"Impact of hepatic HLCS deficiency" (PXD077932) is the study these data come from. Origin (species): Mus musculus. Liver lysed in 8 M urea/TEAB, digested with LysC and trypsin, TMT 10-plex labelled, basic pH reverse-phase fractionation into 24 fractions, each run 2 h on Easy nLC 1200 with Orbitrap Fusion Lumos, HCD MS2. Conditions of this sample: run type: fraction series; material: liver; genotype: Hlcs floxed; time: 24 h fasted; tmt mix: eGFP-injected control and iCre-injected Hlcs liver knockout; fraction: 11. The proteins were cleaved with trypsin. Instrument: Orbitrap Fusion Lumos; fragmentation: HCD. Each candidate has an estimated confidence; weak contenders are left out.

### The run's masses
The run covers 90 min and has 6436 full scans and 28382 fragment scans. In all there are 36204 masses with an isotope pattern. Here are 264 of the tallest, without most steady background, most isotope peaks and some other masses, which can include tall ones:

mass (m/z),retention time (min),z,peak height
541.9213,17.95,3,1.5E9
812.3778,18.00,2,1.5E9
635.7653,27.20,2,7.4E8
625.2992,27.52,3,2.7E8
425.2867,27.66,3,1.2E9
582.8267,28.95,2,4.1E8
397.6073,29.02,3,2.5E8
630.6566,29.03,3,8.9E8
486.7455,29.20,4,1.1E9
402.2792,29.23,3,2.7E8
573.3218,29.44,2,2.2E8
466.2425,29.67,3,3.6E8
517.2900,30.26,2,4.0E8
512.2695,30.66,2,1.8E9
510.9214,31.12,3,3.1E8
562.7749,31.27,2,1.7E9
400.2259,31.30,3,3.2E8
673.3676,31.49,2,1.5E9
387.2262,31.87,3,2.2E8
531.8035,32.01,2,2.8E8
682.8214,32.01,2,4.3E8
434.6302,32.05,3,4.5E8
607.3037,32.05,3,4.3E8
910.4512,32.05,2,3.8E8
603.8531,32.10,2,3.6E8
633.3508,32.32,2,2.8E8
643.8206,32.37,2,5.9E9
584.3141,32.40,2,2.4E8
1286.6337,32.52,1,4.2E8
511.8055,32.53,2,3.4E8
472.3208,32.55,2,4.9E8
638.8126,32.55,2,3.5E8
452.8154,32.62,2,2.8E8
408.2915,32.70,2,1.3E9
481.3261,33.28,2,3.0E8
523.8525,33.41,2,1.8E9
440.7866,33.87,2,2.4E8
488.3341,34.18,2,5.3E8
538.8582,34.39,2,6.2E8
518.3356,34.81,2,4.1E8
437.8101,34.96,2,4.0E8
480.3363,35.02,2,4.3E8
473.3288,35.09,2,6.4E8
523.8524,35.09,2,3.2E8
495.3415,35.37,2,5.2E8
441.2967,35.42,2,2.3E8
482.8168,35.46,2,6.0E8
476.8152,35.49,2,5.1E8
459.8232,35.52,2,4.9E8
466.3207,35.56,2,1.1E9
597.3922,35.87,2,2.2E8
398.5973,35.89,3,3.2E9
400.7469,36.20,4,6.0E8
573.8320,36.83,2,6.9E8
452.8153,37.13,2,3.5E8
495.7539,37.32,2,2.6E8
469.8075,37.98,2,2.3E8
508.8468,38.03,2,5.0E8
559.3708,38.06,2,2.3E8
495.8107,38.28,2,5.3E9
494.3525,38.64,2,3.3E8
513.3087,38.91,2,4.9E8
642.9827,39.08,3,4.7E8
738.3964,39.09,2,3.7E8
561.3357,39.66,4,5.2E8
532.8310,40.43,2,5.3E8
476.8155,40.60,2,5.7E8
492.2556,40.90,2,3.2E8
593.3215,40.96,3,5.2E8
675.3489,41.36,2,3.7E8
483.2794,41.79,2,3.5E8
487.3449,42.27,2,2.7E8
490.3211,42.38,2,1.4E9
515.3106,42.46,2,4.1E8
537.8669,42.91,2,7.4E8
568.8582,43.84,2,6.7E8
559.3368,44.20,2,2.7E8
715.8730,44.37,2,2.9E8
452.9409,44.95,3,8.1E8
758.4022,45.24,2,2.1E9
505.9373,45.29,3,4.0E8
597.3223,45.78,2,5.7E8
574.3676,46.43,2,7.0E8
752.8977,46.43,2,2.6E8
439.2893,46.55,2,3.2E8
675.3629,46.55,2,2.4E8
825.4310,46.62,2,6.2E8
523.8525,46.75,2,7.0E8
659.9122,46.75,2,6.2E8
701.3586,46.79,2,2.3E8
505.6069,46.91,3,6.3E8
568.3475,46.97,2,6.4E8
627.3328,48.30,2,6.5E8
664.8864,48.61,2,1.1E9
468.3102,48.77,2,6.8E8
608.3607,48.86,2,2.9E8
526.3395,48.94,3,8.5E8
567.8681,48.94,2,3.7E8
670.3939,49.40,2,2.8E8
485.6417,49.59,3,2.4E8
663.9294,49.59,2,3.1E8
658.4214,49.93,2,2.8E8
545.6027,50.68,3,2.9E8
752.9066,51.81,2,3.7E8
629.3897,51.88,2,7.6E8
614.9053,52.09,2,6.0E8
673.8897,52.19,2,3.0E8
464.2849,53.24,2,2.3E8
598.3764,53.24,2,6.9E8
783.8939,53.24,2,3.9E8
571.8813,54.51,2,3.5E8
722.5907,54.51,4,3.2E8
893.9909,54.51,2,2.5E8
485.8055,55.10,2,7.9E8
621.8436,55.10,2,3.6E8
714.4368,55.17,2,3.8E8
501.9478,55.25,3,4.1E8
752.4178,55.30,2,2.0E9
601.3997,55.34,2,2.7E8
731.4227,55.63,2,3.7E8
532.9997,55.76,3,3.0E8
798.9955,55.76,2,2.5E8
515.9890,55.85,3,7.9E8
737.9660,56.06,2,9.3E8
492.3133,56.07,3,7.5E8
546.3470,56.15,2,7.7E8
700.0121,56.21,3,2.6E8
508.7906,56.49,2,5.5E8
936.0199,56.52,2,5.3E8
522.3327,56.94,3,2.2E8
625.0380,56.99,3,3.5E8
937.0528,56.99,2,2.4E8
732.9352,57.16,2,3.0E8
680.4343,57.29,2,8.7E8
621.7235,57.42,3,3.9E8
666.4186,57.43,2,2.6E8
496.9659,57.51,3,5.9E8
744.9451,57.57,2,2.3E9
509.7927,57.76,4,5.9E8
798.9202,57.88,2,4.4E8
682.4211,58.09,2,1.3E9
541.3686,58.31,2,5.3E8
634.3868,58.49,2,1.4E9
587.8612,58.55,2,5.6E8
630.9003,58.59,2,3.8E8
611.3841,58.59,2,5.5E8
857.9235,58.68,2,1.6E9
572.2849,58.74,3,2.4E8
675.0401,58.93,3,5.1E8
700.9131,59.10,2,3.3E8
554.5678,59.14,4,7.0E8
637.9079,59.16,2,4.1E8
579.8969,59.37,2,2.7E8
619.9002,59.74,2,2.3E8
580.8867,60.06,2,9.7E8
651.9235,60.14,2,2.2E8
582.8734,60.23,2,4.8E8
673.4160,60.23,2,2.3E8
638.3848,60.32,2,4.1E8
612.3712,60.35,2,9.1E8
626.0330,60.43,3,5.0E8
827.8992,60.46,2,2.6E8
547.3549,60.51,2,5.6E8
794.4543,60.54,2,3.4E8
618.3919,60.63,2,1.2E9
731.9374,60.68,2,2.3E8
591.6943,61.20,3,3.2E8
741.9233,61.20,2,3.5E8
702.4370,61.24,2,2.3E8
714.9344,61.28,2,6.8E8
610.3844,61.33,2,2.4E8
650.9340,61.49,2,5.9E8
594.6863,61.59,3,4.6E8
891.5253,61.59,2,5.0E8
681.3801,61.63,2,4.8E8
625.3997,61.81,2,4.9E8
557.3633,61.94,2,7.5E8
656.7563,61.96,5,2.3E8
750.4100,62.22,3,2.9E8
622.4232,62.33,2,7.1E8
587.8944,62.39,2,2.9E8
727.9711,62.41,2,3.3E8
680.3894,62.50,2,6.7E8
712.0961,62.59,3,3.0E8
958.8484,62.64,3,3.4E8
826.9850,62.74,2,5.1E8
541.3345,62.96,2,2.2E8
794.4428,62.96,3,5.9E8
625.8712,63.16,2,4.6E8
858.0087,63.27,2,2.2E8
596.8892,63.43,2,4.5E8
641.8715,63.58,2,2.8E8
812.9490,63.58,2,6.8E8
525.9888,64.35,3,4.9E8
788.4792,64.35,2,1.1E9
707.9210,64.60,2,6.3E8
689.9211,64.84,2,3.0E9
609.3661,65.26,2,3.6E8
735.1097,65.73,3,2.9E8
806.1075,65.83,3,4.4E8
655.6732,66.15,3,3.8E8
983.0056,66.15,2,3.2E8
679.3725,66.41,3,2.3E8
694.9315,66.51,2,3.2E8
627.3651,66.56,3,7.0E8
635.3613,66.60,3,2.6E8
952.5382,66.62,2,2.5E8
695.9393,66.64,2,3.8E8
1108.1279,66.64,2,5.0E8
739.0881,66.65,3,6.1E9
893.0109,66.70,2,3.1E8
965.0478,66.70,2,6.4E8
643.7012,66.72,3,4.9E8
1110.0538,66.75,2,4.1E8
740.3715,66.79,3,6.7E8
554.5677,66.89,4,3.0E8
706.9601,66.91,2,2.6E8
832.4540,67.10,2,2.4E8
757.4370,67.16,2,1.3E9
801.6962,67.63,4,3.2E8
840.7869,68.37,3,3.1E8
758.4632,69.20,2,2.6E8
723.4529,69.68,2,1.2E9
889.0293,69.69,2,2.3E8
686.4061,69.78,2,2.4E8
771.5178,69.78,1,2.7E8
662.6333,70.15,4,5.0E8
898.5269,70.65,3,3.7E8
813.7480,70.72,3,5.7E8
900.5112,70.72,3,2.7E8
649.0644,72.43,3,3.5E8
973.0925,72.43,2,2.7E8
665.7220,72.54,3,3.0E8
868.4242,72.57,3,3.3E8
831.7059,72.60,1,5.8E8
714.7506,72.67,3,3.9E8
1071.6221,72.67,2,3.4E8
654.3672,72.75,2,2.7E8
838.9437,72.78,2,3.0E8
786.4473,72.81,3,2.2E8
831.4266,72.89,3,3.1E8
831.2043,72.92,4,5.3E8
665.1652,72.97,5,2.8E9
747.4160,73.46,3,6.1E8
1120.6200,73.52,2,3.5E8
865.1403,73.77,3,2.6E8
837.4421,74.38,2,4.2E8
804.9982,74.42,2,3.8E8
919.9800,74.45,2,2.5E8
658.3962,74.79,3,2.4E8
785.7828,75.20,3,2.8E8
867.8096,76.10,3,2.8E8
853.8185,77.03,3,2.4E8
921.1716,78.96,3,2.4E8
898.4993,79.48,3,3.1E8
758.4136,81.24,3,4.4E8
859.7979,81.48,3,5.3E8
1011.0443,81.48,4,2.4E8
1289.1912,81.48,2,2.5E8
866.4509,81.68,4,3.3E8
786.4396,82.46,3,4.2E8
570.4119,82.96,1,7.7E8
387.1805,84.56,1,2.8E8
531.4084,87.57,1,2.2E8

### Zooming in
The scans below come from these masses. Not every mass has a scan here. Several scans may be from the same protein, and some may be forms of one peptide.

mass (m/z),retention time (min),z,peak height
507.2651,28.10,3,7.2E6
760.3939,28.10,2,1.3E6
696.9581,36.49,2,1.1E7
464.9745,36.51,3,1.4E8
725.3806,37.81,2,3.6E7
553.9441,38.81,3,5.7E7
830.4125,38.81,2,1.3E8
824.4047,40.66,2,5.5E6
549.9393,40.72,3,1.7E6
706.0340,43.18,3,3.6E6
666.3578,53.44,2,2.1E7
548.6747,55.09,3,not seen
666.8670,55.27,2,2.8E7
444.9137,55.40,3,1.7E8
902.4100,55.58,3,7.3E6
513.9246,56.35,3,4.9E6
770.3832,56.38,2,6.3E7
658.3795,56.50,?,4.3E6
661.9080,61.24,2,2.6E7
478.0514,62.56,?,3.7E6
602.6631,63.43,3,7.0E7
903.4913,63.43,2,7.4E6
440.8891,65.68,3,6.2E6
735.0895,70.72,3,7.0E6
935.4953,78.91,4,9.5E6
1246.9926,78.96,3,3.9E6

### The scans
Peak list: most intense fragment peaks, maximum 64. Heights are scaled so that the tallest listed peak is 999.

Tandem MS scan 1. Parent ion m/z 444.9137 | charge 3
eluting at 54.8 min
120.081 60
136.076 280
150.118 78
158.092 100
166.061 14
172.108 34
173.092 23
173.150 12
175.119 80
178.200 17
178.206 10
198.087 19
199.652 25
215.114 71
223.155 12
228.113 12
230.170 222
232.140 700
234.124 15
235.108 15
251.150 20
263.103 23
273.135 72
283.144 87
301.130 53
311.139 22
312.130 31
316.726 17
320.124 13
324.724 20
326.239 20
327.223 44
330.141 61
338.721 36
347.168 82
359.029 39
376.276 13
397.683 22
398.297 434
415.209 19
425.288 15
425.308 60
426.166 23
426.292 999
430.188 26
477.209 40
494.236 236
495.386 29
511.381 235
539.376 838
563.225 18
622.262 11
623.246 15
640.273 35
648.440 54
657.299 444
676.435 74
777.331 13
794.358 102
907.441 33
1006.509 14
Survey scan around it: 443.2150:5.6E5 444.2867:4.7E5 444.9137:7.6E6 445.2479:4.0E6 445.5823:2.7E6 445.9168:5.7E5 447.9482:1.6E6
Peptide: [+229.1629]-PVLHYFDGR
Confidence: 99%
From: Glutathione S-transferase A3 (Gsta3, P30115)
Matched peaks: 426.292 b2, 539.376 b3, 232.140 y2, 657.299 y5, 398.297 a2, 136.076 immonium Y, 494.236 y4, 511.381 a3, 230.170 cleaved tag, 794.358 y6, 158.092 y1-NH3, 283.144 internal YF-CO, 347.168 y3, 175.119 y1, 676.435 b4, 273.135 internal HY-CO, 215.114 y2-NH3, 330.141 y3-NH3, 120.081 immonium F, 648.440 a4, 301.130 internal HY, 327.223 b1, 477.209 y4-NH3, 338.721 b4++, 640.273 y5-NH3, 907.441 y7, 263.103 internal FD, 426.166 internal YFD, 397.683 y6++, 311.139 internal YF, 251.150 internal LH, 563.225 internal HYFD, 235.108 internal FD-CO, 1006.509 y8, 777.331 y6-NH3, 320.124 internal FDG, 223.155 internal LH-CO

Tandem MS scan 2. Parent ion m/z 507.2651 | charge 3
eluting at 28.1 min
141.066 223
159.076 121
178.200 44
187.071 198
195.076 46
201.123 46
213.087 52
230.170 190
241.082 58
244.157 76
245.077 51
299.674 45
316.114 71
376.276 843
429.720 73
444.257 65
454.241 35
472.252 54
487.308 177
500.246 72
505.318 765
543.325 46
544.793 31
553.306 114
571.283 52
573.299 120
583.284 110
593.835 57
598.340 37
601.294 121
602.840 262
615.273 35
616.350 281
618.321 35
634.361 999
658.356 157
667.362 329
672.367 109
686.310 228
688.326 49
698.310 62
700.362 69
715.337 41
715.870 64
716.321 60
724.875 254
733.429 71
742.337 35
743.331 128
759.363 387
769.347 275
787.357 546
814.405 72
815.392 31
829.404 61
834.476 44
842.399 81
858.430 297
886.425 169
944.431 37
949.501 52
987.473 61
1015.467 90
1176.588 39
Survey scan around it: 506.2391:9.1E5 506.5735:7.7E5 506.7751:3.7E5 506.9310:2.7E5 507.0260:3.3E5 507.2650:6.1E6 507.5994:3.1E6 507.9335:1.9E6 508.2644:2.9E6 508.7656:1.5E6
Peptide: ADEVRDTVEEK[+229.1629]
Confidence: 99%
From: BRCA1-associated protein (Brap, Q99MP8)
Matched peaks: 634.361 y3, 376.276 y1, 505.318 y2, 787.357 b7, 759.363 a7, 667.362 y9++, 858.430 a8, 616.350 y3-H2O, 769.347 b7-H2O, 602.840 y8++, 724.875 y10++, 686.310 b6, 187.071 b2, 230.170 cleaved tag, 487.308 y2-H2O, 886.425 b8, 658.356 y9-H2O++, 159.076 a2, 553.306 y7++, 1015.467 b9, 244.157 y2-H2O++, 500.246 internal DEVR, 733.429 y4, 316.114 b3, 715.870 y10-H2O++, 987.473 a9, 593.835 y8-H2O++, 472.252 internal VRDT, 949.501 y6, 571.283 b5, 245.077 internal DE, 201.123 internal TV, 834.476 y5, 544.793 y7-NH3++

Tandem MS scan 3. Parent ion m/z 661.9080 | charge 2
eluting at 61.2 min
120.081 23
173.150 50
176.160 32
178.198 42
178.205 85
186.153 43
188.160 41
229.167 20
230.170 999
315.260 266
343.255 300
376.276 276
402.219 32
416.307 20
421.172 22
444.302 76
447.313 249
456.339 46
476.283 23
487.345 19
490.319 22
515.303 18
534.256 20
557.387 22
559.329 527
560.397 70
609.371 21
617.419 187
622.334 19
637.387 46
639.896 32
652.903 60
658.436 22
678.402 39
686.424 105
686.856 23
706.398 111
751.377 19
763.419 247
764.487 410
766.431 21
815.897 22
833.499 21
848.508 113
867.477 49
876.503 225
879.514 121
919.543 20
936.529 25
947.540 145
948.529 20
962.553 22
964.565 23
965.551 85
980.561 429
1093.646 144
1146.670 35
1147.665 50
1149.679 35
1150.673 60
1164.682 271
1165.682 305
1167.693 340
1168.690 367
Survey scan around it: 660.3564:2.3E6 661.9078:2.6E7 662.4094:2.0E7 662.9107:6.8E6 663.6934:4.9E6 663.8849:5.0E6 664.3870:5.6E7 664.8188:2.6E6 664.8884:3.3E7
Peptide: [+229.1629]-ITDFGLAK[+229.1629]
Confidence: 99%
From: Epidermal growth factor receptor (Egfr, Q01279)
Matched peaks: 230.170 cleaved tag, 559.329 b3, 980.561 y7, 764.487 y5, 343.255 b1, 376.276 y1, 315.260 a1, 447.313 y2, 763.419 b5, 876.503 b6, 617.419 y4, 947.540 b7, 879.514 y6, 848.508 a6, 706.398 b4, 444.302 b2, 560.397 y3, 652.903 precursor-H2O++, 678.402 a4, 120.081 immonium F, 962.553 y7-H2O, 421.172 internal TDFG, 919.543 a7, 416.307 a2

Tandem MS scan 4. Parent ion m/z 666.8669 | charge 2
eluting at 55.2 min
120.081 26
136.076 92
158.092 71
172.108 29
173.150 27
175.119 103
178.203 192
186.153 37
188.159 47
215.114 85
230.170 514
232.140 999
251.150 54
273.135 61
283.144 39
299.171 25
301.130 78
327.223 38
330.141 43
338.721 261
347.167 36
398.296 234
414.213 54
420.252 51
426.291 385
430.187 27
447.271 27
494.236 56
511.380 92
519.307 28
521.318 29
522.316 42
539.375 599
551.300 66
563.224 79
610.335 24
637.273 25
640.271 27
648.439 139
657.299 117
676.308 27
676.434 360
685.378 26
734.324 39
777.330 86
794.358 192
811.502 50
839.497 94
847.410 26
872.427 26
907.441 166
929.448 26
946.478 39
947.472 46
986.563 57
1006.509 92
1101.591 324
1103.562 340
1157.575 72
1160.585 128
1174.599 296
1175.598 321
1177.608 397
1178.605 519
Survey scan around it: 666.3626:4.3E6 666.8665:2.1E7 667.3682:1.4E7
The same neutral mass as scan 1, in a different charge state and at about the same time. Recurring here: scan 1's y1, y2, y3, y4, y5, y6, y7 and y8.
Peptide: [+229.1629]-PVLHYFDGR
Confidence: 99%
From: Glutathione S-transferase A3 (Gsta3, P30115)
Matched peaks: 232.140 y2, 539.375 b3, 230.170 cleaved tag, 426.291 b2, 676.434 b4, 1101.591 b7, 338.721 b4++, 398.296 a2, 794.358 y6, 907.441 y7, 648.439 a4, 657.299 y5, 175.119 y1, 839.497 b5, 136.076 immonium Y, 511.380 a3, 1006.509 y8, 777.330 y6-NH3, 215.114 y2-NH3, 563.224 internal HYFD, 301.130 internal HY, 158.092 y1-NH3, 551.300 b7++, 273.135 internal HY-CO, 986.563 b6, 494.236 y4, 414.213 internal LHY, 251.150 internal LH, 420.252 b5++, 811.502 a5, 330.141 y3-NH3, 327.223 b1, 347.167 y3, 640.271 y5-NH3, 120.081 immonium F

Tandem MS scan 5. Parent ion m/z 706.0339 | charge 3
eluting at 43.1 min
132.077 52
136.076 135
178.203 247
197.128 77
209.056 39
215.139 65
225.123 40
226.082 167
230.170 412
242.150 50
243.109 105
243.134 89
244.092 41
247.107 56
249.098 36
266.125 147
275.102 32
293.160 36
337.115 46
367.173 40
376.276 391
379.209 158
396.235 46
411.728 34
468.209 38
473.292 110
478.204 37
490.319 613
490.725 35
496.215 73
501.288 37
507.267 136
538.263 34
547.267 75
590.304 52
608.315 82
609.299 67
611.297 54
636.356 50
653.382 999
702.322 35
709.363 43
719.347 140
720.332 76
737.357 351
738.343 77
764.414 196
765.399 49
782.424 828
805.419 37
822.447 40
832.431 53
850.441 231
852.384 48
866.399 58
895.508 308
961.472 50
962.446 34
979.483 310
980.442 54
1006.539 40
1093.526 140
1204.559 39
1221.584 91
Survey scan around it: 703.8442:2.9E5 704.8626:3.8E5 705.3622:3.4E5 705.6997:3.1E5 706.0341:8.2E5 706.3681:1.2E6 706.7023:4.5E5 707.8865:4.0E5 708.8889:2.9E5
Peptide: LQHQTELENQLEYNK[+229.1629]
Confidence: 99%
From: Serine/threonine-protein kinase TAO3 (Taok3, Q8BYC6)
Matched peaks: 653.382 y3, 782.424 y4, 490.319 y2, 230.170 cleaved tag, 376.276 y1, 737.357 b6, 979.483 b8, 895.508 y5, 850.441 b7, 764.414 y4-H2O, 226.082 internal EN-H2O, 379.209 b3, 266.125 internal QH, 1093.526 b9, 719.347 b6-H2O, 507.267 b4, 136.076 immonium Y, 473.292 y2-NH3, 243.109 internal NQ, 1221.584 b10, 243.134 internal EL, 608.315 b5, 720.332 b6-NH3, 547.267 b9++, 496.215 internal HQTE, 215.139 internal EL-CO, 611.297 b10++, 832.431 b7-H2O, 590.304 b5-H2O, 242.150 b2, 961.472 b8-H2O, 636.356 y3-NH3, 765.399 y4-NH3, 709.363 a6, 244.092 internal EN, 822.447 a7, 367.173 internal HQT, 1006.539 y6-NH3, 225.123 b2-NH3, 1204.559 b10-NH3, 805.419 y11++, 538.263 b9-H2O++

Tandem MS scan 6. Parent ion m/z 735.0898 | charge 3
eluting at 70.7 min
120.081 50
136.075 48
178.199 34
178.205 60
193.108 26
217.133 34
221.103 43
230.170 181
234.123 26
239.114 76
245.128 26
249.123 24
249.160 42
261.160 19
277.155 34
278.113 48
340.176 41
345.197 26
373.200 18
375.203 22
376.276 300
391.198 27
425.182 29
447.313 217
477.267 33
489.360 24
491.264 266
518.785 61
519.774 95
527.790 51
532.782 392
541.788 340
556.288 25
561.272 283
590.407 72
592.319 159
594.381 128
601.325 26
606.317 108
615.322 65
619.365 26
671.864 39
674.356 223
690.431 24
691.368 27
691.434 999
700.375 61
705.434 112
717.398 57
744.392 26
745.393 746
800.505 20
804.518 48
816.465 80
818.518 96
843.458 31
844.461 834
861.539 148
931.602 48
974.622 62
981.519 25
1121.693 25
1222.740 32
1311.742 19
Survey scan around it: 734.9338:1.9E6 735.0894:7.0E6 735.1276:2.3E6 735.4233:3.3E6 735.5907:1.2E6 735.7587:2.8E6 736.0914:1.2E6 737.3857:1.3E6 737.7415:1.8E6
Peptide: [+229.1629]-DTDIAVHTFLGIPFAK[+229.1629]
Confidence: 99%
From: Pyrethroid hydrolase Ces2e (Ces2e, Q8BK48)
Matched peaks: 691.434 y4, 844.461 b6, 745.393 b5, 532.782 b8-H2O++, 541.788 b8++, 376.276 y1, 561.272 b3, 491.264 b7++, 674.356 b4, 447.313 y2, 230.170 cleaved tag, 861.539 y6, 594.381 y3, 606.317 b9-H2O++, 816.465 a6, 239.114 internal HT, 615.322 b9++, 974.622 y7, 700.375 b11++, 717.398 a5, 120.081 immonium F, 804.518 y5, 221.103 internal HT-H2O, 671.864 b10++, 217.133 internal PF-CO, 1222.740 y9, 691.368 b11-H2O++, 345.197 b1, 245.128 internal PF, 1121.693 y8, 981.519 b7, 249.123 internal TF, 261.160 internal FL

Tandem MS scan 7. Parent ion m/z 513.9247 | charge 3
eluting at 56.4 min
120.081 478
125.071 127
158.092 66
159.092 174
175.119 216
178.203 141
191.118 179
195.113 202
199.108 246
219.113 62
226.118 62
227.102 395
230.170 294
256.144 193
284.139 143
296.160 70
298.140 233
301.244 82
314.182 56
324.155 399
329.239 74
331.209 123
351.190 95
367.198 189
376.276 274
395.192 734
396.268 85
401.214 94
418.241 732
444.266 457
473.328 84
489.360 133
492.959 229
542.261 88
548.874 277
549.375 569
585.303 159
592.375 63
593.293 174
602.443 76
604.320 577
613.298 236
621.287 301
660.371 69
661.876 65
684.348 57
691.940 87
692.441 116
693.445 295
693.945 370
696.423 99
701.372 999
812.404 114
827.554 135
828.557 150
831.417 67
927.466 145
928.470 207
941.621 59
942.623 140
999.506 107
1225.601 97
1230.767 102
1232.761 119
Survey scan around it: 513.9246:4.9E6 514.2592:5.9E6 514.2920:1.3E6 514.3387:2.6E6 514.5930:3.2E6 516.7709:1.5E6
Peptide: FAPPEAPEPWSGVR
Confidence: 99%
From: Pyrethroid hydrolase Ces2e (Ces2e, Q8BK48) (or a close relative)
Matched peaks: 701.372 y6, 395.192 internal APPE, 418.241 y4, 604.320 y5, 120.081 immonium F, 324.155 internal PPE, 621.287 internal PPEAPE, 613.298 b6, 298.140 internal PEA, 175.119 y1, 191.118 a2, 159.092 immonium W, 585.303 a6, 927.466 y8, 331.209 y3, 812.404 y7-H2O, 351.190 y6++, 401.214 y4-NH3, 542.261 b5, 158.092 y1-NH3, 219.113 b2, 684.348 y6-NH3, 314.182 y3-NH3

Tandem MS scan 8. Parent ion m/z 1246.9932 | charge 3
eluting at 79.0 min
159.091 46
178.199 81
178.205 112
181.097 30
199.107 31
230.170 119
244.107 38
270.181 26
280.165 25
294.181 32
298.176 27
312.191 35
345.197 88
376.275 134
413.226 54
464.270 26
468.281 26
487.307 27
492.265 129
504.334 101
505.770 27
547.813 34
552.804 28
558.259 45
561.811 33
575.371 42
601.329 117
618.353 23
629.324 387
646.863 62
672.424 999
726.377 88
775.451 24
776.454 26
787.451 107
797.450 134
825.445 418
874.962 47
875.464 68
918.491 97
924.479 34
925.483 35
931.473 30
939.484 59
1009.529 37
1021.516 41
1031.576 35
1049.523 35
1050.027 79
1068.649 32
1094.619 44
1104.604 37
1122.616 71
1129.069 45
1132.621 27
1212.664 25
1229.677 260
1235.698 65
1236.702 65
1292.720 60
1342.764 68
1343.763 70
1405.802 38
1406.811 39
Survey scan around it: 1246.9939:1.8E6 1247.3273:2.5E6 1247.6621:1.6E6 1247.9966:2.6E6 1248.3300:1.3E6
Peptide: [+229.1629]-DFHPVPSIIGINNDEYGWILPTIMDPAQK[+229.1629]
Confidence: 99%
From: Pyrethroid hydrolase Ces2e (Ces2e, Q8BK48)
Matched peaks: 672.424 y4, 825.445 b5, 629.324 b3, 1229.677 y9, 797.450 a5, 376.275 y1, 492.265 b2, 230.170 cleaved tag, 601.329 a3, 787.451 y5, 504.334 y2, 918.491 y6, 726.377 b4, 345.197 b1, 1050.027 b17++ M+1, 1122.616 b8, 1343.763 y10 M+1, 875.464 b14++ M+1, 1342.764 y10, 1236.702 b9 M+1, 1235.698 b9, 646.863 b10++, 1292.720 b10, 939.484 b15++, 413.226 b5++, 874.962 b14++, 159.091 immonium W, 558.259 internal PTIMD, 1094.619 a8, 575.371 y3, 1406.811 b11 M+1, 244.107 internal GW, 1405.802 b11, 1009.529 b7, 1104.604 b8-H2O, 312.191 internal LPT, 1049.523 b17++, 1031.576 y7, 561.811 b8++, 294.181 internal PVP, 199.107 internal PT, 181.097 internal PT-H2O, 552.804 b8-H2O++, 298.176 internal PSI, 1132.621 y8, 487.307 y2-NH3, 464.270 a2, 468.281 internal PSIIG, 280.165 internal PSI-H2O, 618.353 b9++

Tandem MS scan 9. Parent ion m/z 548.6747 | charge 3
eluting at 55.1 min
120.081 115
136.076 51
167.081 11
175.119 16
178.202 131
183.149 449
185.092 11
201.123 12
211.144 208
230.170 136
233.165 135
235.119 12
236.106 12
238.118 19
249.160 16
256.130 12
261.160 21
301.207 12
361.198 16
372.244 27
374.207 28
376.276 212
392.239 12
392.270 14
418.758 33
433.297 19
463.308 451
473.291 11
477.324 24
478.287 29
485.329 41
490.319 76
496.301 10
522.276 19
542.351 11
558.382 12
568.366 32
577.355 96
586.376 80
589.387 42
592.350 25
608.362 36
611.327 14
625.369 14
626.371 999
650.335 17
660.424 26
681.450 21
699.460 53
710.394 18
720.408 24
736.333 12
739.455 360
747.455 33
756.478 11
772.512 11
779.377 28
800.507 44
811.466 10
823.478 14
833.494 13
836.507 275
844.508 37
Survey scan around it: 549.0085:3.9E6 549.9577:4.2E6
Peptide: [+229.1629]-AALTLTPSAVNK[+229.1629]
Confidence: 99%
From: Iron-sulfur cluster assembly 1 homolog, mitochondrial (Isca1, Q9D924)
Matched peaks: 376.276 y1, 230.170 cleaved tag, 586.376 b4, 490.319 y2, 699.460 b5, 800.507 b6, 589.387 y3, 485.329 b3, 844.508 y6, 747.455 y5, 568.366 b4-H2O, 372.244 b2, 660.424 y4, 681.450 b5-H2O, 558.382 a4, 301.207 b1, 772.512 a6

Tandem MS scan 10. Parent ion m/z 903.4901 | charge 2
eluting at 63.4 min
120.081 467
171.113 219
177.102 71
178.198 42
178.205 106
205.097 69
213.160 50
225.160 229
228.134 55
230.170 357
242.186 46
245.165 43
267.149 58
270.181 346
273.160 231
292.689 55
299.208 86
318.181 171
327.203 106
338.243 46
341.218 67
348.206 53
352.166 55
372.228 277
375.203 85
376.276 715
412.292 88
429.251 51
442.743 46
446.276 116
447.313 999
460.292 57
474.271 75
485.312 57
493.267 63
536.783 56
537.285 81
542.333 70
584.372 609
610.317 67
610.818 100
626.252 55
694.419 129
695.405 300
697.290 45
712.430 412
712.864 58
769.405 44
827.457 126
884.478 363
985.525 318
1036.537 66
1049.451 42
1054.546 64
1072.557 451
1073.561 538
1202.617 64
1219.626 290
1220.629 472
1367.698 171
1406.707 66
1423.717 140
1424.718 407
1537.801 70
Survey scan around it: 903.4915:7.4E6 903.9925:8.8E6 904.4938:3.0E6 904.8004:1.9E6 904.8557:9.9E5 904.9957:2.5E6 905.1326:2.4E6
Peptide: LGVLGFFSTGDQHAK[+229.1629]
Confidence: 99%
From: Pyrethroid hydrolase Ces2e (Ces2e, Q8BK48)
Matched peaks: 447.313 y2, 376.276 y1, 584.372 y3, 1073.561 y8 M+1, 120.081 immonium F, 1072.557 y8, 712.430 y4, 884.478 y6, 230.170 cleaved tag, 270.181 b3, 985.525 y7, 695.405 y4-NH3, 1219.626 y9, 171.113 b2, 318.181 internal LGF, 1423.717 y11, 694.419 y4-H2O, 827.457 y5, 327.203 internal GVLG, 610.818 y9++ M+1, 177.102 internal GF-CO, 205.097 internal GF, 610.317 y9++, 1054.546 y8-H2O, 493.267 y7++, 536.783 y8++, 352.166 internal GFF, 213.160 internal VL, 242.186 a3

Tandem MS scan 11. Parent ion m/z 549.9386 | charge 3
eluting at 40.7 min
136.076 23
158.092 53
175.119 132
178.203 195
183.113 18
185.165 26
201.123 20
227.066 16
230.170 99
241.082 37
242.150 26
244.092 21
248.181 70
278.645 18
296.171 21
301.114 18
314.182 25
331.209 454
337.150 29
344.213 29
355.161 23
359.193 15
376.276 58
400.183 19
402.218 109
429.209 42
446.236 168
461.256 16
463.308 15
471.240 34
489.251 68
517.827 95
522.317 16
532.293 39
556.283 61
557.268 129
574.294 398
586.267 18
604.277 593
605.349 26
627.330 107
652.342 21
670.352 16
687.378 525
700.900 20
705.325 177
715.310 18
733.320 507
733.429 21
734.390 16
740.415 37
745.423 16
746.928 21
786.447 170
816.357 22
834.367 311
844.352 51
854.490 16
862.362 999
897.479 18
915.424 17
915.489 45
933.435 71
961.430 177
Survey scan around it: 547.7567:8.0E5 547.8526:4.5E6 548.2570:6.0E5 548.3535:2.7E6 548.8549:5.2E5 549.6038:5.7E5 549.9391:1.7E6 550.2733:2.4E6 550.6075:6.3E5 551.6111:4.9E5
Peptide: [+229.1629]-GDSDEEVIQDGVR
Confidence: 99%
From: Iron-sulfur cluster assembly 1 homolog, mitochondrial (Isca1, Q9D924)
Matched peaks: 862.362 b6, 604.277 b4, 687.378 y6, 733.320 b5, 331.209 y3, 574.294 y5, 834.367 a6, 705.325 a5, 961.430 b7, 786.447 y7, 446.236 y4, 175.119 y1, 557.268 y5-NH3, 402.218 b2, 230.170 cleaved tag, 933.435 a7, 489.251 b3, 556.283 y5-H2O, 158.092 y1-NH3, 844.352 b6-H2O, 915.489 y8, 429.209 y4-NH3, 471.240 b3-H2O, 242.150 internal IQ, 314.182 y3-NH3, 244.092 internal QD, 400.183 internal QDGV, 715.310 b5-H2O, 586.267 b4-H2O, 301.114 internal QDG, 897.479 y8-H2O, 278.645 y5-H2O++, 670.352 y6-NH3, 461.256 a3

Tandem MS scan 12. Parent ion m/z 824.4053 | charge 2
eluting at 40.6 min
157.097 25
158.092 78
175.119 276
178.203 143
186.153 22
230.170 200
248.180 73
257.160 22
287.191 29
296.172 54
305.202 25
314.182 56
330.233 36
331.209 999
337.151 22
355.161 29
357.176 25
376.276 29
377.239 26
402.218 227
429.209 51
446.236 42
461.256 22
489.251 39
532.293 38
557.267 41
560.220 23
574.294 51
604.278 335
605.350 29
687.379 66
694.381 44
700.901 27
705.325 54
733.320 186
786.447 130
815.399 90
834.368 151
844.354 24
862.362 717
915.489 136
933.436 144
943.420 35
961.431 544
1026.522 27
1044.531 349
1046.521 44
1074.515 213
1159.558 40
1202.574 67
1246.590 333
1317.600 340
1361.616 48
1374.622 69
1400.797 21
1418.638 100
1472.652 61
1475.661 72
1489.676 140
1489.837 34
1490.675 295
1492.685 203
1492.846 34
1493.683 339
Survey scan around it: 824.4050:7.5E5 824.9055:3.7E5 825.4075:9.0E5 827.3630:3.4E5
The same neutral mass as scan 11, at another charge and at about the same time. Recurring here: scan 11's b7, y1, y3, y4, y5, y6, y7 and y8.
Peptide: [+229.1629]-GDSDEEVIQDGVR
Confidence: 99%
From: Iron-sulfur cluster assembly 1 homolog, mitochondrial (Isca1, Q9D924)
Matched peaks: 331.209 y3, 862.362 b6, 961.431 b7, 1044.531 y9, 1317.600 b10, 604.278 b4, 1246.590 y11, 175.119 y1, 402.218 b2, 1074.515 b8, 230.170 cleaved tag, 733.320 b5, 834.368 a6, 933.436 a7, 915.489 y8, 786.447 y7, 815.399 precursor-H2O++, 158.092 y1-NH3, 1374.622 b11, 1202.574 b9, 687.379 y6, 314.182 y3-NH3, 705.325 a5, 429.209 y4-NH3, 574.294 y5, 1361.616 y12, 1046.521 a8, 446.236 y4, 557.267 y5-NH3, 1159.558 y10, 489.251 b3, 943.420 b7-H2O, 287.191 b1, 1026.522 y9-H2O, 357.176 internal IQD, 157.097 internal GV, 844.354 b6-H2O, 257.160 y2-NH3, 461.256 a3

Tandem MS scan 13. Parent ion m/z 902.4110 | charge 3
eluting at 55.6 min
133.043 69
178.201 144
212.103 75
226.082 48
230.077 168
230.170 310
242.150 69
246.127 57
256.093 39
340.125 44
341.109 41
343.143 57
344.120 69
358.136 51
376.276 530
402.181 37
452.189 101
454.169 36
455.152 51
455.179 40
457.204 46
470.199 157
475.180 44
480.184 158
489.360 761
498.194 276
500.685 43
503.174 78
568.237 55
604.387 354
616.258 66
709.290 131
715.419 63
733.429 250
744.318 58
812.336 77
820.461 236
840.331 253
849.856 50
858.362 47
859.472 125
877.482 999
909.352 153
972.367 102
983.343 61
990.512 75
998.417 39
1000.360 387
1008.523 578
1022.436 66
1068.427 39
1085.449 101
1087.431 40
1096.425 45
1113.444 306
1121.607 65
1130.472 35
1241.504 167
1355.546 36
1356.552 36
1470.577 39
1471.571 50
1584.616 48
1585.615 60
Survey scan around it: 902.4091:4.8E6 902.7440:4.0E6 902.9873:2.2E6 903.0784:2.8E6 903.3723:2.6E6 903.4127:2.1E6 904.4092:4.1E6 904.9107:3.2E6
Peptide: DGTSHPNMC[+57.0215]LQNDNLMGSEDLK[+229.1629]
Confidence: 99%
From: Pyrethroid hydrolase Ces2e (Ces2e, Q8BK48)
Matched peaks: 877.482 y6, 489.360 y2, 1008.523 y7, 376.276 y1, 1000.360 b9, 604.387 y3, 230.170 cleaved tag, 1113.444 b10, 498.194 b5, 840.331 b8, 733.429 y4, 820.461 y5, 230.077 internal ND, 1241.504 b11, 480.184 b5-H2O, 470.199 a5, 709.290 b7, 859.472 y6-H2O, 972.367 a9, 1085.449 a10, 503.174 internal PNMC[+57.0215], 812.336 a8, 990.512 y7-H2O, 212.103 internal PN, 344.120 internal NDN, 133.043 immonium C(cam), 242.150 internal LQ, 616.258 internal PNMC[+57.0215]L, 1121.607 y8, 715.419 y4-H2O, 983.343 b9-NH3, 1585.615 b14 M+1, 744.318 internal PNMC[+57.0215]LQ, 343.143 internal PNM, 358.136 internal QND, 1471.571 b13 M+1, 1584.616 b14, 457.204 internal NDNL, 1096.425 b10-NH3, 500.685 b9++, 1470.577 b13, 256.093 b3-H2O, 402.181 internal C[+57.0215]LQ, 1356.552 b12 M+1, 1355.546 b12

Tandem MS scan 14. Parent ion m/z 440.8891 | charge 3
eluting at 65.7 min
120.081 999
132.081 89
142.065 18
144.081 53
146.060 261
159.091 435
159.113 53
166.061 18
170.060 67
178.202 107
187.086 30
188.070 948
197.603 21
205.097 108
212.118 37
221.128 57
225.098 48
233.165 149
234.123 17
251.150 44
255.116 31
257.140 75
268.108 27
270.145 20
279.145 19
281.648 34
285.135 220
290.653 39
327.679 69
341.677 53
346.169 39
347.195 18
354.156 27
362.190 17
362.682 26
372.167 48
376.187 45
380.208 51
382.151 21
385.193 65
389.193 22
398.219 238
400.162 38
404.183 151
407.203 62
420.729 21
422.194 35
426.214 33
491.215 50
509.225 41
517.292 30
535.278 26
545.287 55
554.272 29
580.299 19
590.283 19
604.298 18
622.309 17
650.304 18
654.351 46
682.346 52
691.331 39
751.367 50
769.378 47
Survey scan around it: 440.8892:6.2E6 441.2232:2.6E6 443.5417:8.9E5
Peptide: unidentified

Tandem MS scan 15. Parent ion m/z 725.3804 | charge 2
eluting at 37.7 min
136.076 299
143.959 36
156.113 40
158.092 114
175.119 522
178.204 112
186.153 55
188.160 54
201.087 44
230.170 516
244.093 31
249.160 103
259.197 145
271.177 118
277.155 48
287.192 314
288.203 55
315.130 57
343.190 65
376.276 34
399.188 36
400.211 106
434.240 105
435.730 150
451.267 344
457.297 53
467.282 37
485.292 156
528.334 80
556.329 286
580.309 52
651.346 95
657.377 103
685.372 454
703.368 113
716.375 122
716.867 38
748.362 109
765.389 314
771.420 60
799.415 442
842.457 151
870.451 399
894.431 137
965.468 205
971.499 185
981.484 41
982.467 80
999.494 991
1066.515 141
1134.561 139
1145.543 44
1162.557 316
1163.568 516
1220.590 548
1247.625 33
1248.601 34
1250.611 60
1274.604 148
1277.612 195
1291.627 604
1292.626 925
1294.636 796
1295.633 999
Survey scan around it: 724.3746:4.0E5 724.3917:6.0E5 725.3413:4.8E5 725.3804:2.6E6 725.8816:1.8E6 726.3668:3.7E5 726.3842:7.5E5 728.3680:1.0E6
Peptide: [+229.1629]-GPTAENAEYLR
Confidence: 99%
From: Epidermal growth factor receptor (Egfr, Q01279)
Matched peaks: 999.494 b8, 175.119 y1, 230.170 cleaved tag, 1163.568 y10, 685.372 b5, 799.415 b6, 870.451 b7, 451.267 y3, 1162.557 b9, 765.389 y6, 287.192 b1, 136.076 immonium Y, 556.329 b4, 965.468 y8, 971.499 a8, 485.292 b3, 842.457 a7, 259.197 a1, 1066.515 y9, 1134.561 a9, 894.431 y7, 716.375 precursor-H2O++, 271.177 y2-NH3, 158.092 y1-NH3, 748.362 y6-NH3, 434.240 y3-NH3, 657.377 a5, 249.160 internal YL-CO, 651.346 y5, 982.467 b8-NH3, 528.334 a4, 771.420 a6, 315.130 internal AEN, 288.203 y2, 457.297 a3, 580.309 y4, 277.155 internal YL, 201.087 internal AE, 981.484 b8-H2O, 716.867 precursor-NH3++, 467.282 b3-H2O, 399.188 internal PTAE, 244.093 internal EN

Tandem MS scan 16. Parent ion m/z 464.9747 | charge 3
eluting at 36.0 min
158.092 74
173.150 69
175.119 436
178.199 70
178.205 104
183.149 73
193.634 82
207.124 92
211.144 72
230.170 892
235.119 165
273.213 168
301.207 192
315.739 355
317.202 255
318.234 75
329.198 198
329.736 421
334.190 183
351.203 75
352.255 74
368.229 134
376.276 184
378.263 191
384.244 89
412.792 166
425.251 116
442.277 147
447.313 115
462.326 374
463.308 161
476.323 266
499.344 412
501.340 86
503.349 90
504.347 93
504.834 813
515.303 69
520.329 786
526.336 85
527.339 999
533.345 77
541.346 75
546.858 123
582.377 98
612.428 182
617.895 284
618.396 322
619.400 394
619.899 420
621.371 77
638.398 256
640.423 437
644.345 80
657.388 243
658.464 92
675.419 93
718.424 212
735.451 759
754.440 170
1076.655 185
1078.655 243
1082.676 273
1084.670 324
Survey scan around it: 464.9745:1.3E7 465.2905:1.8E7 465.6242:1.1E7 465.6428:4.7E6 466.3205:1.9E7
Peptide: [+229.1629]-AK[+229.1629]PPVGPLR
Confidence: 99%
From: Pyrethroid hydrolase Ces2e (Ces2e, Q8BK48) (or a close relative)
Matched peaks: 230.170 cleaved tag, 504.834 b6++, 735.451 y7, 175.119 y1, 329.736 b2++, 476.323 b5++, 638.398 y6, 718.424 y7-NH3, 301.207 b1, 378.263 b3++, 273.213 a1, 442.277 y4, 368.229 y7++, 546.858 y8++, 425.251 y4-NH3, 658.464 b2, 621.371 y6-NH3, 351.203 internal PPVG, 541.346 y5, 158.092 y1-NH3

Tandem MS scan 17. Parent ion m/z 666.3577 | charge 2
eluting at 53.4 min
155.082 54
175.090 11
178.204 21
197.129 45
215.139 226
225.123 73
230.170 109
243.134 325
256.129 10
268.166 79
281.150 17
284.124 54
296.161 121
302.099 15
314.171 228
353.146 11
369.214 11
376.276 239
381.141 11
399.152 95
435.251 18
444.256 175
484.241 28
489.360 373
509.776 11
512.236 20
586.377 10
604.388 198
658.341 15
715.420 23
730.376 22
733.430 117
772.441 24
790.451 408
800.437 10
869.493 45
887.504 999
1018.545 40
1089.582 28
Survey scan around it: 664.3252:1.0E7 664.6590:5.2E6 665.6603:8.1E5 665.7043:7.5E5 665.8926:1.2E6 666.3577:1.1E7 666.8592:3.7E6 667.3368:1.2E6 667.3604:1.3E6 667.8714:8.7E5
Peptide: ELAMPGEDLK[+229.1629]
Confidence: 99%
From: Elongation factor Tu, mitochondrial (Tufm, Q8BFR5)
Matched peaks: 887.504 y6, 790.451 y5, 489.360 y2, 243.134 b2, 376.276 y1, 314.171 b3, 215.139 a2, 604.388 y3, 444.256 y6++, 296.161 b3-H2O, 733.430 y4, 230.170 cleaved tag, 399.152 internal PGED, 225.123 b2-H2O, 284.124 internal PGE, 155.082 internal PG, 869.493 y6-H2O, 1018.545 y7, 1089.582 y8, 772.441 y5-H2O, 715.420 y4-H2O, 512.236 internal PGEDL, 435.251 y6-H2O++, 302.099 internal GED, 509.776 y7++, 586.377 y3-H2O

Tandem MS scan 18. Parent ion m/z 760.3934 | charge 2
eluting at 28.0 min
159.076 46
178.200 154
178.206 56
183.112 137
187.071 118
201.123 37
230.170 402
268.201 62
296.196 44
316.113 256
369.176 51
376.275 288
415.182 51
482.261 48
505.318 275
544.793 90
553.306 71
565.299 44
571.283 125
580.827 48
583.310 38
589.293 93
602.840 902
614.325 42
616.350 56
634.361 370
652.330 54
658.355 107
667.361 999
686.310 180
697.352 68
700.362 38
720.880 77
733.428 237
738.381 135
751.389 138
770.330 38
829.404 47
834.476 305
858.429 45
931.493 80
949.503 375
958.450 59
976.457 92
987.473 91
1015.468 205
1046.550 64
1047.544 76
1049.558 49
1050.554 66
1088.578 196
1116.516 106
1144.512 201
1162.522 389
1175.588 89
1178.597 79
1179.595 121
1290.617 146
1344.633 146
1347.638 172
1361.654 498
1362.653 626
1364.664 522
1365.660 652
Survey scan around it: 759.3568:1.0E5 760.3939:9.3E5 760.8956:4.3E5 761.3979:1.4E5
The same neutral mass as scan 2, at another charge and at about the same time. The peaks in common include that scan's y2, y3, y4, y5, y6, y7++, y8++ and y9++.
Peptide: ADEVRDTVEEK[+229.1629]
Confidence: 99%
From: BRCA1-associated protein (Brap, Q99MP8)
Matched peaks: 667.361 y9++, 602.840 y8++, 230.170 cleaved tag, 949.503 y6, 634.361 y3, 834.476 y5, 376.275 y1, 505.318 y2, 316.113 b3, 733.428 y4, 1015.468 b9, 1144.512 b10, 1088.578 y7-NH3, 686.310 b6, 751.389 precursor-H2O++, 183.112 internal TV-H2O, 571.283 b5, 187.071 b2, 658.355 y9-H2O++, 1116.516 a10, 987.473 a9, 544.793 y7-NH3++, 931.493 y6-H2O, 553.306 y7++, 616.350 y3-H2O, 415.182 b4, 159.076 a2, 770.330 b7-NH3, 201.123 internal TV

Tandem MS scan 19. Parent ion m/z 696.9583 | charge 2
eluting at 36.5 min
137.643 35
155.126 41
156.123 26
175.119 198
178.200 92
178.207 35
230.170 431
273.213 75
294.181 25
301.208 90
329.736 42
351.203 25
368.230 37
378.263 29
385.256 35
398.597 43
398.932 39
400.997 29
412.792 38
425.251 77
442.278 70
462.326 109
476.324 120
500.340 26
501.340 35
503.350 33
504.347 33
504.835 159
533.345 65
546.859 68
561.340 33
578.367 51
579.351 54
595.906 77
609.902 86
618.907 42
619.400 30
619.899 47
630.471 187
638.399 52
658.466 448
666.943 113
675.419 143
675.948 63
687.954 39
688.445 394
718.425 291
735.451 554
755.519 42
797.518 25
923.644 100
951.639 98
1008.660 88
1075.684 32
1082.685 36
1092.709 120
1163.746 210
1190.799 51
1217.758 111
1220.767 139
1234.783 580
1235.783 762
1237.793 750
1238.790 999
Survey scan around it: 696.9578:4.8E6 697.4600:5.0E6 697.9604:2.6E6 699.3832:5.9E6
The same neutral mass as scan 16, in a different charge state and at about the same time. Recurring here: that scan's b5++, b6++, y1, y4, y6, y7, y7++ and y8++.
Peptide: [+229.1629]-AK[+229.1629]PPVGPLR
Confidence: 99%
From: Pyrethroid hydrolase Ces2e (Ces2e, Q8BK48) (or a close relative)
Matched peaks: 735.451 y7, 658.466 b2, 230.170 cleaved tag, 688.445 precursor-NH3++, 718.425 y7-NH3, 175.119 y1, 630.471 a2, 504.835 b6++, 476.324 b5++, 1092.709 y8, 923.644 a5, 951.639 b5, 301.208 b1, 1008.660 b6, 609.902 b8++, 425.251 y4-NH3, 273.213 a1, 442.278 y4, 546.859 y8++, 638.399 y6, 755.519 b3, 687.954 precursor-H2O++, 368.230 y7++, 385.256 y3, 561.340 internal PPVGPL, 1075.684 y8-NH3, 294.181 internal PPV, 351.203 internal PPVG

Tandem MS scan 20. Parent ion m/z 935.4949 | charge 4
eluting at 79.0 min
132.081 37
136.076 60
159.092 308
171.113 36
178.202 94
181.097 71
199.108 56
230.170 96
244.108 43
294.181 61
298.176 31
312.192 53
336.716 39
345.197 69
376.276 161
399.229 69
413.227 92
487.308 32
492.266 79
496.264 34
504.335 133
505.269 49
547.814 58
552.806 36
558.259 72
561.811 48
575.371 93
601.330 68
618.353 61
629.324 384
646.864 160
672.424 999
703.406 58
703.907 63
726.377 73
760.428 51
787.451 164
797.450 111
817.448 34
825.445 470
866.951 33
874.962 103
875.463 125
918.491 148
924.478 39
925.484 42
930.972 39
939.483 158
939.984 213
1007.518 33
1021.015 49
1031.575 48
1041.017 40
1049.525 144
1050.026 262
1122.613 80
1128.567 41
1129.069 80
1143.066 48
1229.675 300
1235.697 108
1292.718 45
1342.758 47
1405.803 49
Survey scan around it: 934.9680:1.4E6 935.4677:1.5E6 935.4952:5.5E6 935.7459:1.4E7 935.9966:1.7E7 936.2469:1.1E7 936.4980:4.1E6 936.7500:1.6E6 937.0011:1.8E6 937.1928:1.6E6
Same neutral mass as scan 8, at another charge and at about the same time. Shared peaks include scan 8's y2, y3, y4, y5, y6, y7, y9 and y10.
Peptide: [+229.1629]-DFHPVPSIIGINNDEYGWILPTIMDPAQK[+229.1629]
Confidence: 99%
From: Pyrethroid hydrolase Ces2e (Ces2e, Q8BK48)
Matched peaks: 672.424 y4, 825.445 b5, 629.324 b3, 159.092 immonium W, 1229.675 y9, 1050.026 b17++ M+1, 939.984 b15++ M+1, 787.451 y5, 376.276 y1, 646.864 b10++, 939.483 b15++, 918.491 y6, 1049.525 b17++, 504.335 y2, 875.463 b14++ M+1, 797.450 a5, 1235.697 b9, 874.962 b14++, 230.170 cleaved tag, 575.371 y3, 413.227 b5++, 1122.613 b8, 492.266 b2, 726.377 b4, 558.259 internal PTIMD, 181.097 internal PT-H2O, 345.197 b1, 601.330 a3, 703.907 b11++ M+1, 618.353 b9++, 294.181 internal PVP, 136.076 immonium Y, 703.406 b11++, 199.108 internal PT, 312.192 internal LPT, 760.428 b12++, 1021.015 b16++, 505.269 b7++, 1405.803 b11, 1031.575 y7, 561.811 b8++, 1342.758 y10, 1292.718 b10, 244.108 internal GW, 1041.017 b17-NH3++, 930.972 b15-NH3++, 336.716 y4++, 552.806 b8-H2O++, 171.113 internal IG, 496.264 b7-H2O++, 817.448 b13++, 487.308 y2-NH3, 298.176 internal PSI

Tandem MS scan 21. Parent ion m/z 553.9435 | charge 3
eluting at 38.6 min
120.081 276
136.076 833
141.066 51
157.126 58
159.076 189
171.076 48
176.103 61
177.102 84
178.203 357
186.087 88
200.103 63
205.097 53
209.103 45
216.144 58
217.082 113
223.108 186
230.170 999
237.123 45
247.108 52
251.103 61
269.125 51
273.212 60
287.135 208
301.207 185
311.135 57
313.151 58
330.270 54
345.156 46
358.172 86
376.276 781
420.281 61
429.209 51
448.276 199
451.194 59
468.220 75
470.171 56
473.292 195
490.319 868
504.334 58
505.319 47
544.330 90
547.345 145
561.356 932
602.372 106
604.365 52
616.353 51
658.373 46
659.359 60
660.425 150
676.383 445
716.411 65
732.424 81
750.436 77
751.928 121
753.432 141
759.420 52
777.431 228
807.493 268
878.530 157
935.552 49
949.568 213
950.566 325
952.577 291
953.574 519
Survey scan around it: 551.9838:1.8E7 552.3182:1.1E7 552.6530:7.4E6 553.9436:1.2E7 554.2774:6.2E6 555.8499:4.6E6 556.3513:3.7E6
Peptide: TGQAAGFSYTDANK[+229.1629]
Confidence: 99%
From: Cytochrome c, somatic (Cycs, P62897)
Matched peaks: 230.170 cleaved tag, 561.356 y3, 490.319 y2, 136.076 immonium Y, 376.276 y1, 676.383 y4, 120.081 immonium F, 777.431 y5, 287.135 b3, 473.292 y2-NH3, 159.076 b2, 223.108 internal SY-CO, 217.082 internal TD, 544.330 y3-NH3, 186.087 internal GQ, 358.172 b4, 177.102 internal GF-CO, 468.220 b6-H2O, 200.103 internal QA, 251.103 internal SY, 659.359 y4-NH3, 205.097 internal GF, 759.420 y5-H2O, 141.066 b2-H2O, 269.125 b3-H2O, 429.209 b5, 658.373 y4-H2O

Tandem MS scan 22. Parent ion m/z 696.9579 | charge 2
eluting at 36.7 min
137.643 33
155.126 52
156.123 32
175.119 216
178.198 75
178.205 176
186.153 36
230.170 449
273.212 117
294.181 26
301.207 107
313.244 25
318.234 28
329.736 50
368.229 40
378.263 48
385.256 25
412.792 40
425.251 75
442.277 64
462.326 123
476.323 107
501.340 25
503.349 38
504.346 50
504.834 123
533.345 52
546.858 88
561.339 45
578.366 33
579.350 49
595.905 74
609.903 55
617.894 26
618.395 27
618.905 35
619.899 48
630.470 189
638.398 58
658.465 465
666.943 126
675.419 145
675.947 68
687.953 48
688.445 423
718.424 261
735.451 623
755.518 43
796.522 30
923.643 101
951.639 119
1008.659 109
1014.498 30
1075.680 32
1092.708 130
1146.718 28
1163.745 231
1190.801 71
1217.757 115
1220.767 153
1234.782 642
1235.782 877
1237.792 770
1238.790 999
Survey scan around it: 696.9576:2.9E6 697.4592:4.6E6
The same precursor as scan 19 and at about the same time. Shared peaks include that scan's y1, y3, y4, y6, y7, y7++, y8 and y8++.
Peptide: [+229.1629]-AK[+229.1629]PPVGPLR
Confidence: 99%
From: Pyrethroid hydrolase Ces2e (Ces2e, Q8BK48) (or a close relative)
Matched peaks: 735.451 y7, 658.465 b2, 230.170 cleaved tag, 688.445 precursor-NH3++, 718.424 y7-NH3, 175.119 y1, 630.470 a2, 1092.708 y8, 504.834 b6++, 951.639 b5, 273.212 a1, 1008.659 b6, 301.207 b1, 476.323 b5++, 923.643 a5, 546.858 y8++, 425.251 y4-NH3, 442.277 y4, 638.398 y6, 609.903 b8++, 687.953 precursor-H2O++, 561.339 internal PPVGPL, 755.518 b3, 368.229 y7++, 1075.680 y8-NH3, 294.181 internal PPV, 385.256 y3

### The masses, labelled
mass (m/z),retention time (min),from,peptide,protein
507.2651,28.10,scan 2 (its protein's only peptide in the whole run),ADEVRDTVEEK[+229.1629],Brap (rests on one peptide)
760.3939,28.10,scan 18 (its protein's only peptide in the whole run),ADEVRDTVEEK[+229.1629],Brap (rests on one peptide)
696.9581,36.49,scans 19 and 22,[+229.1629]-AK[+229.1629]PPVGPLR,Ces2e (or a close relative)
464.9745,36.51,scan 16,[+229.1629]-AK[+229.1629]PPVGPLR,Ces2e (or a close relative)
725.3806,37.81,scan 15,[+229.1629]-GPTAENAEYLR,Egfr
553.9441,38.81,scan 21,TGQAAGFSYTDANK[+229.1629],Cycs
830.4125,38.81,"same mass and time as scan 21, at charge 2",TGQAAGFSYTDANK[+229.1629],Cycs
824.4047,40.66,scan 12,[+229.1629]-GDSDEEVIQDGVR,Isca1
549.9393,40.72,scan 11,[+229.1629]-GDSDEEVIQDGVR,Isca1
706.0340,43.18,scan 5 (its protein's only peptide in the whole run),LQHQTELENQLEYNK[+229.1629],Taok3 (rests on one peptide)
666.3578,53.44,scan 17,ELAMPGEDLK[+229.1629],Tufm
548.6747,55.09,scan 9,[+229.1629]-AALTLTPSAVNK[+229.1629],Isca1
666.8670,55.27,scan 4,[+229.1629]-PVLHYFDGR,Gsta3
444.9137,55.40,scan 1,[+229.1629]-PVLHYFDGR,Gsta3
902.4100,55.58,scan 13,DGTSHPNMC[+57.0215]LQNDNLMGSEDLK[+229.1629],Ces2e
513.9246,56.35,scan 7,FAPPEAPEPWSGVR,Ces2e (or a close relative)
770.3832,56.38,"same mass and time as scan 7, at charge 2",FAPPEAPEPWSGVR,Ces2e (or a close relative)
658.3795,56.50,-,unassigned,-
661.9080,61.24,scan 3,[+229.1629]-ITDFGLAK[+229.1629],Egfr
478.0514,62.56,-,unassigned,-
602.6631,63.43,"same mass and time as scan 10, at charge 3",LGVLGFFSTGDQHAK[+229.1629],Ces2e
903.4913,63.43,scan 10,LGVLGFFSTGDQHAK[+229.1629],Ces2e
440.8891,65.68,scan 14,unassigned,-
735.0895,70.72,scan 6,[+229.1629]-DTDIAVHTFLGIPFAK[+229.1629],Ces2e
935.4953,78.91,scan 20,[+229.1629]-DFHPVPSIIGINNDEYGWILPTIMDPAQK[+229.1629],Ces2e
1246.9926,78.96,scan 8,[+229.1629]-DFHPVPSIIGINNDEYGWILPTIMDPAQK[+229.1629],Ces2e

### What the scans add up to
- Scans 3 and 15: 2 peptides of Epidermal growth factor receptor (Egfr, Q01279). These scans cover residues 855-862 and 1189-1199 of its 1210 residues.
- Scans 6, 7, 8, 10, 13, 16, 19, 20 and 22: 6 peptides of Pyrethroid hydrolase Ces2e (Ces2e, Q8BK48). These scans cover residues 50-108, 179-193 and 331-359 of its 559 residues. 2 of the peptides could also come from a close relative.
- Scans 9, 11 and 12: 2 peptides of Iron-sulfur cluster assembly 1 homolog, mitochondrial (Isca1, Q9D924). These scans cover residues 23-34 and 71-83 of its 129 residues.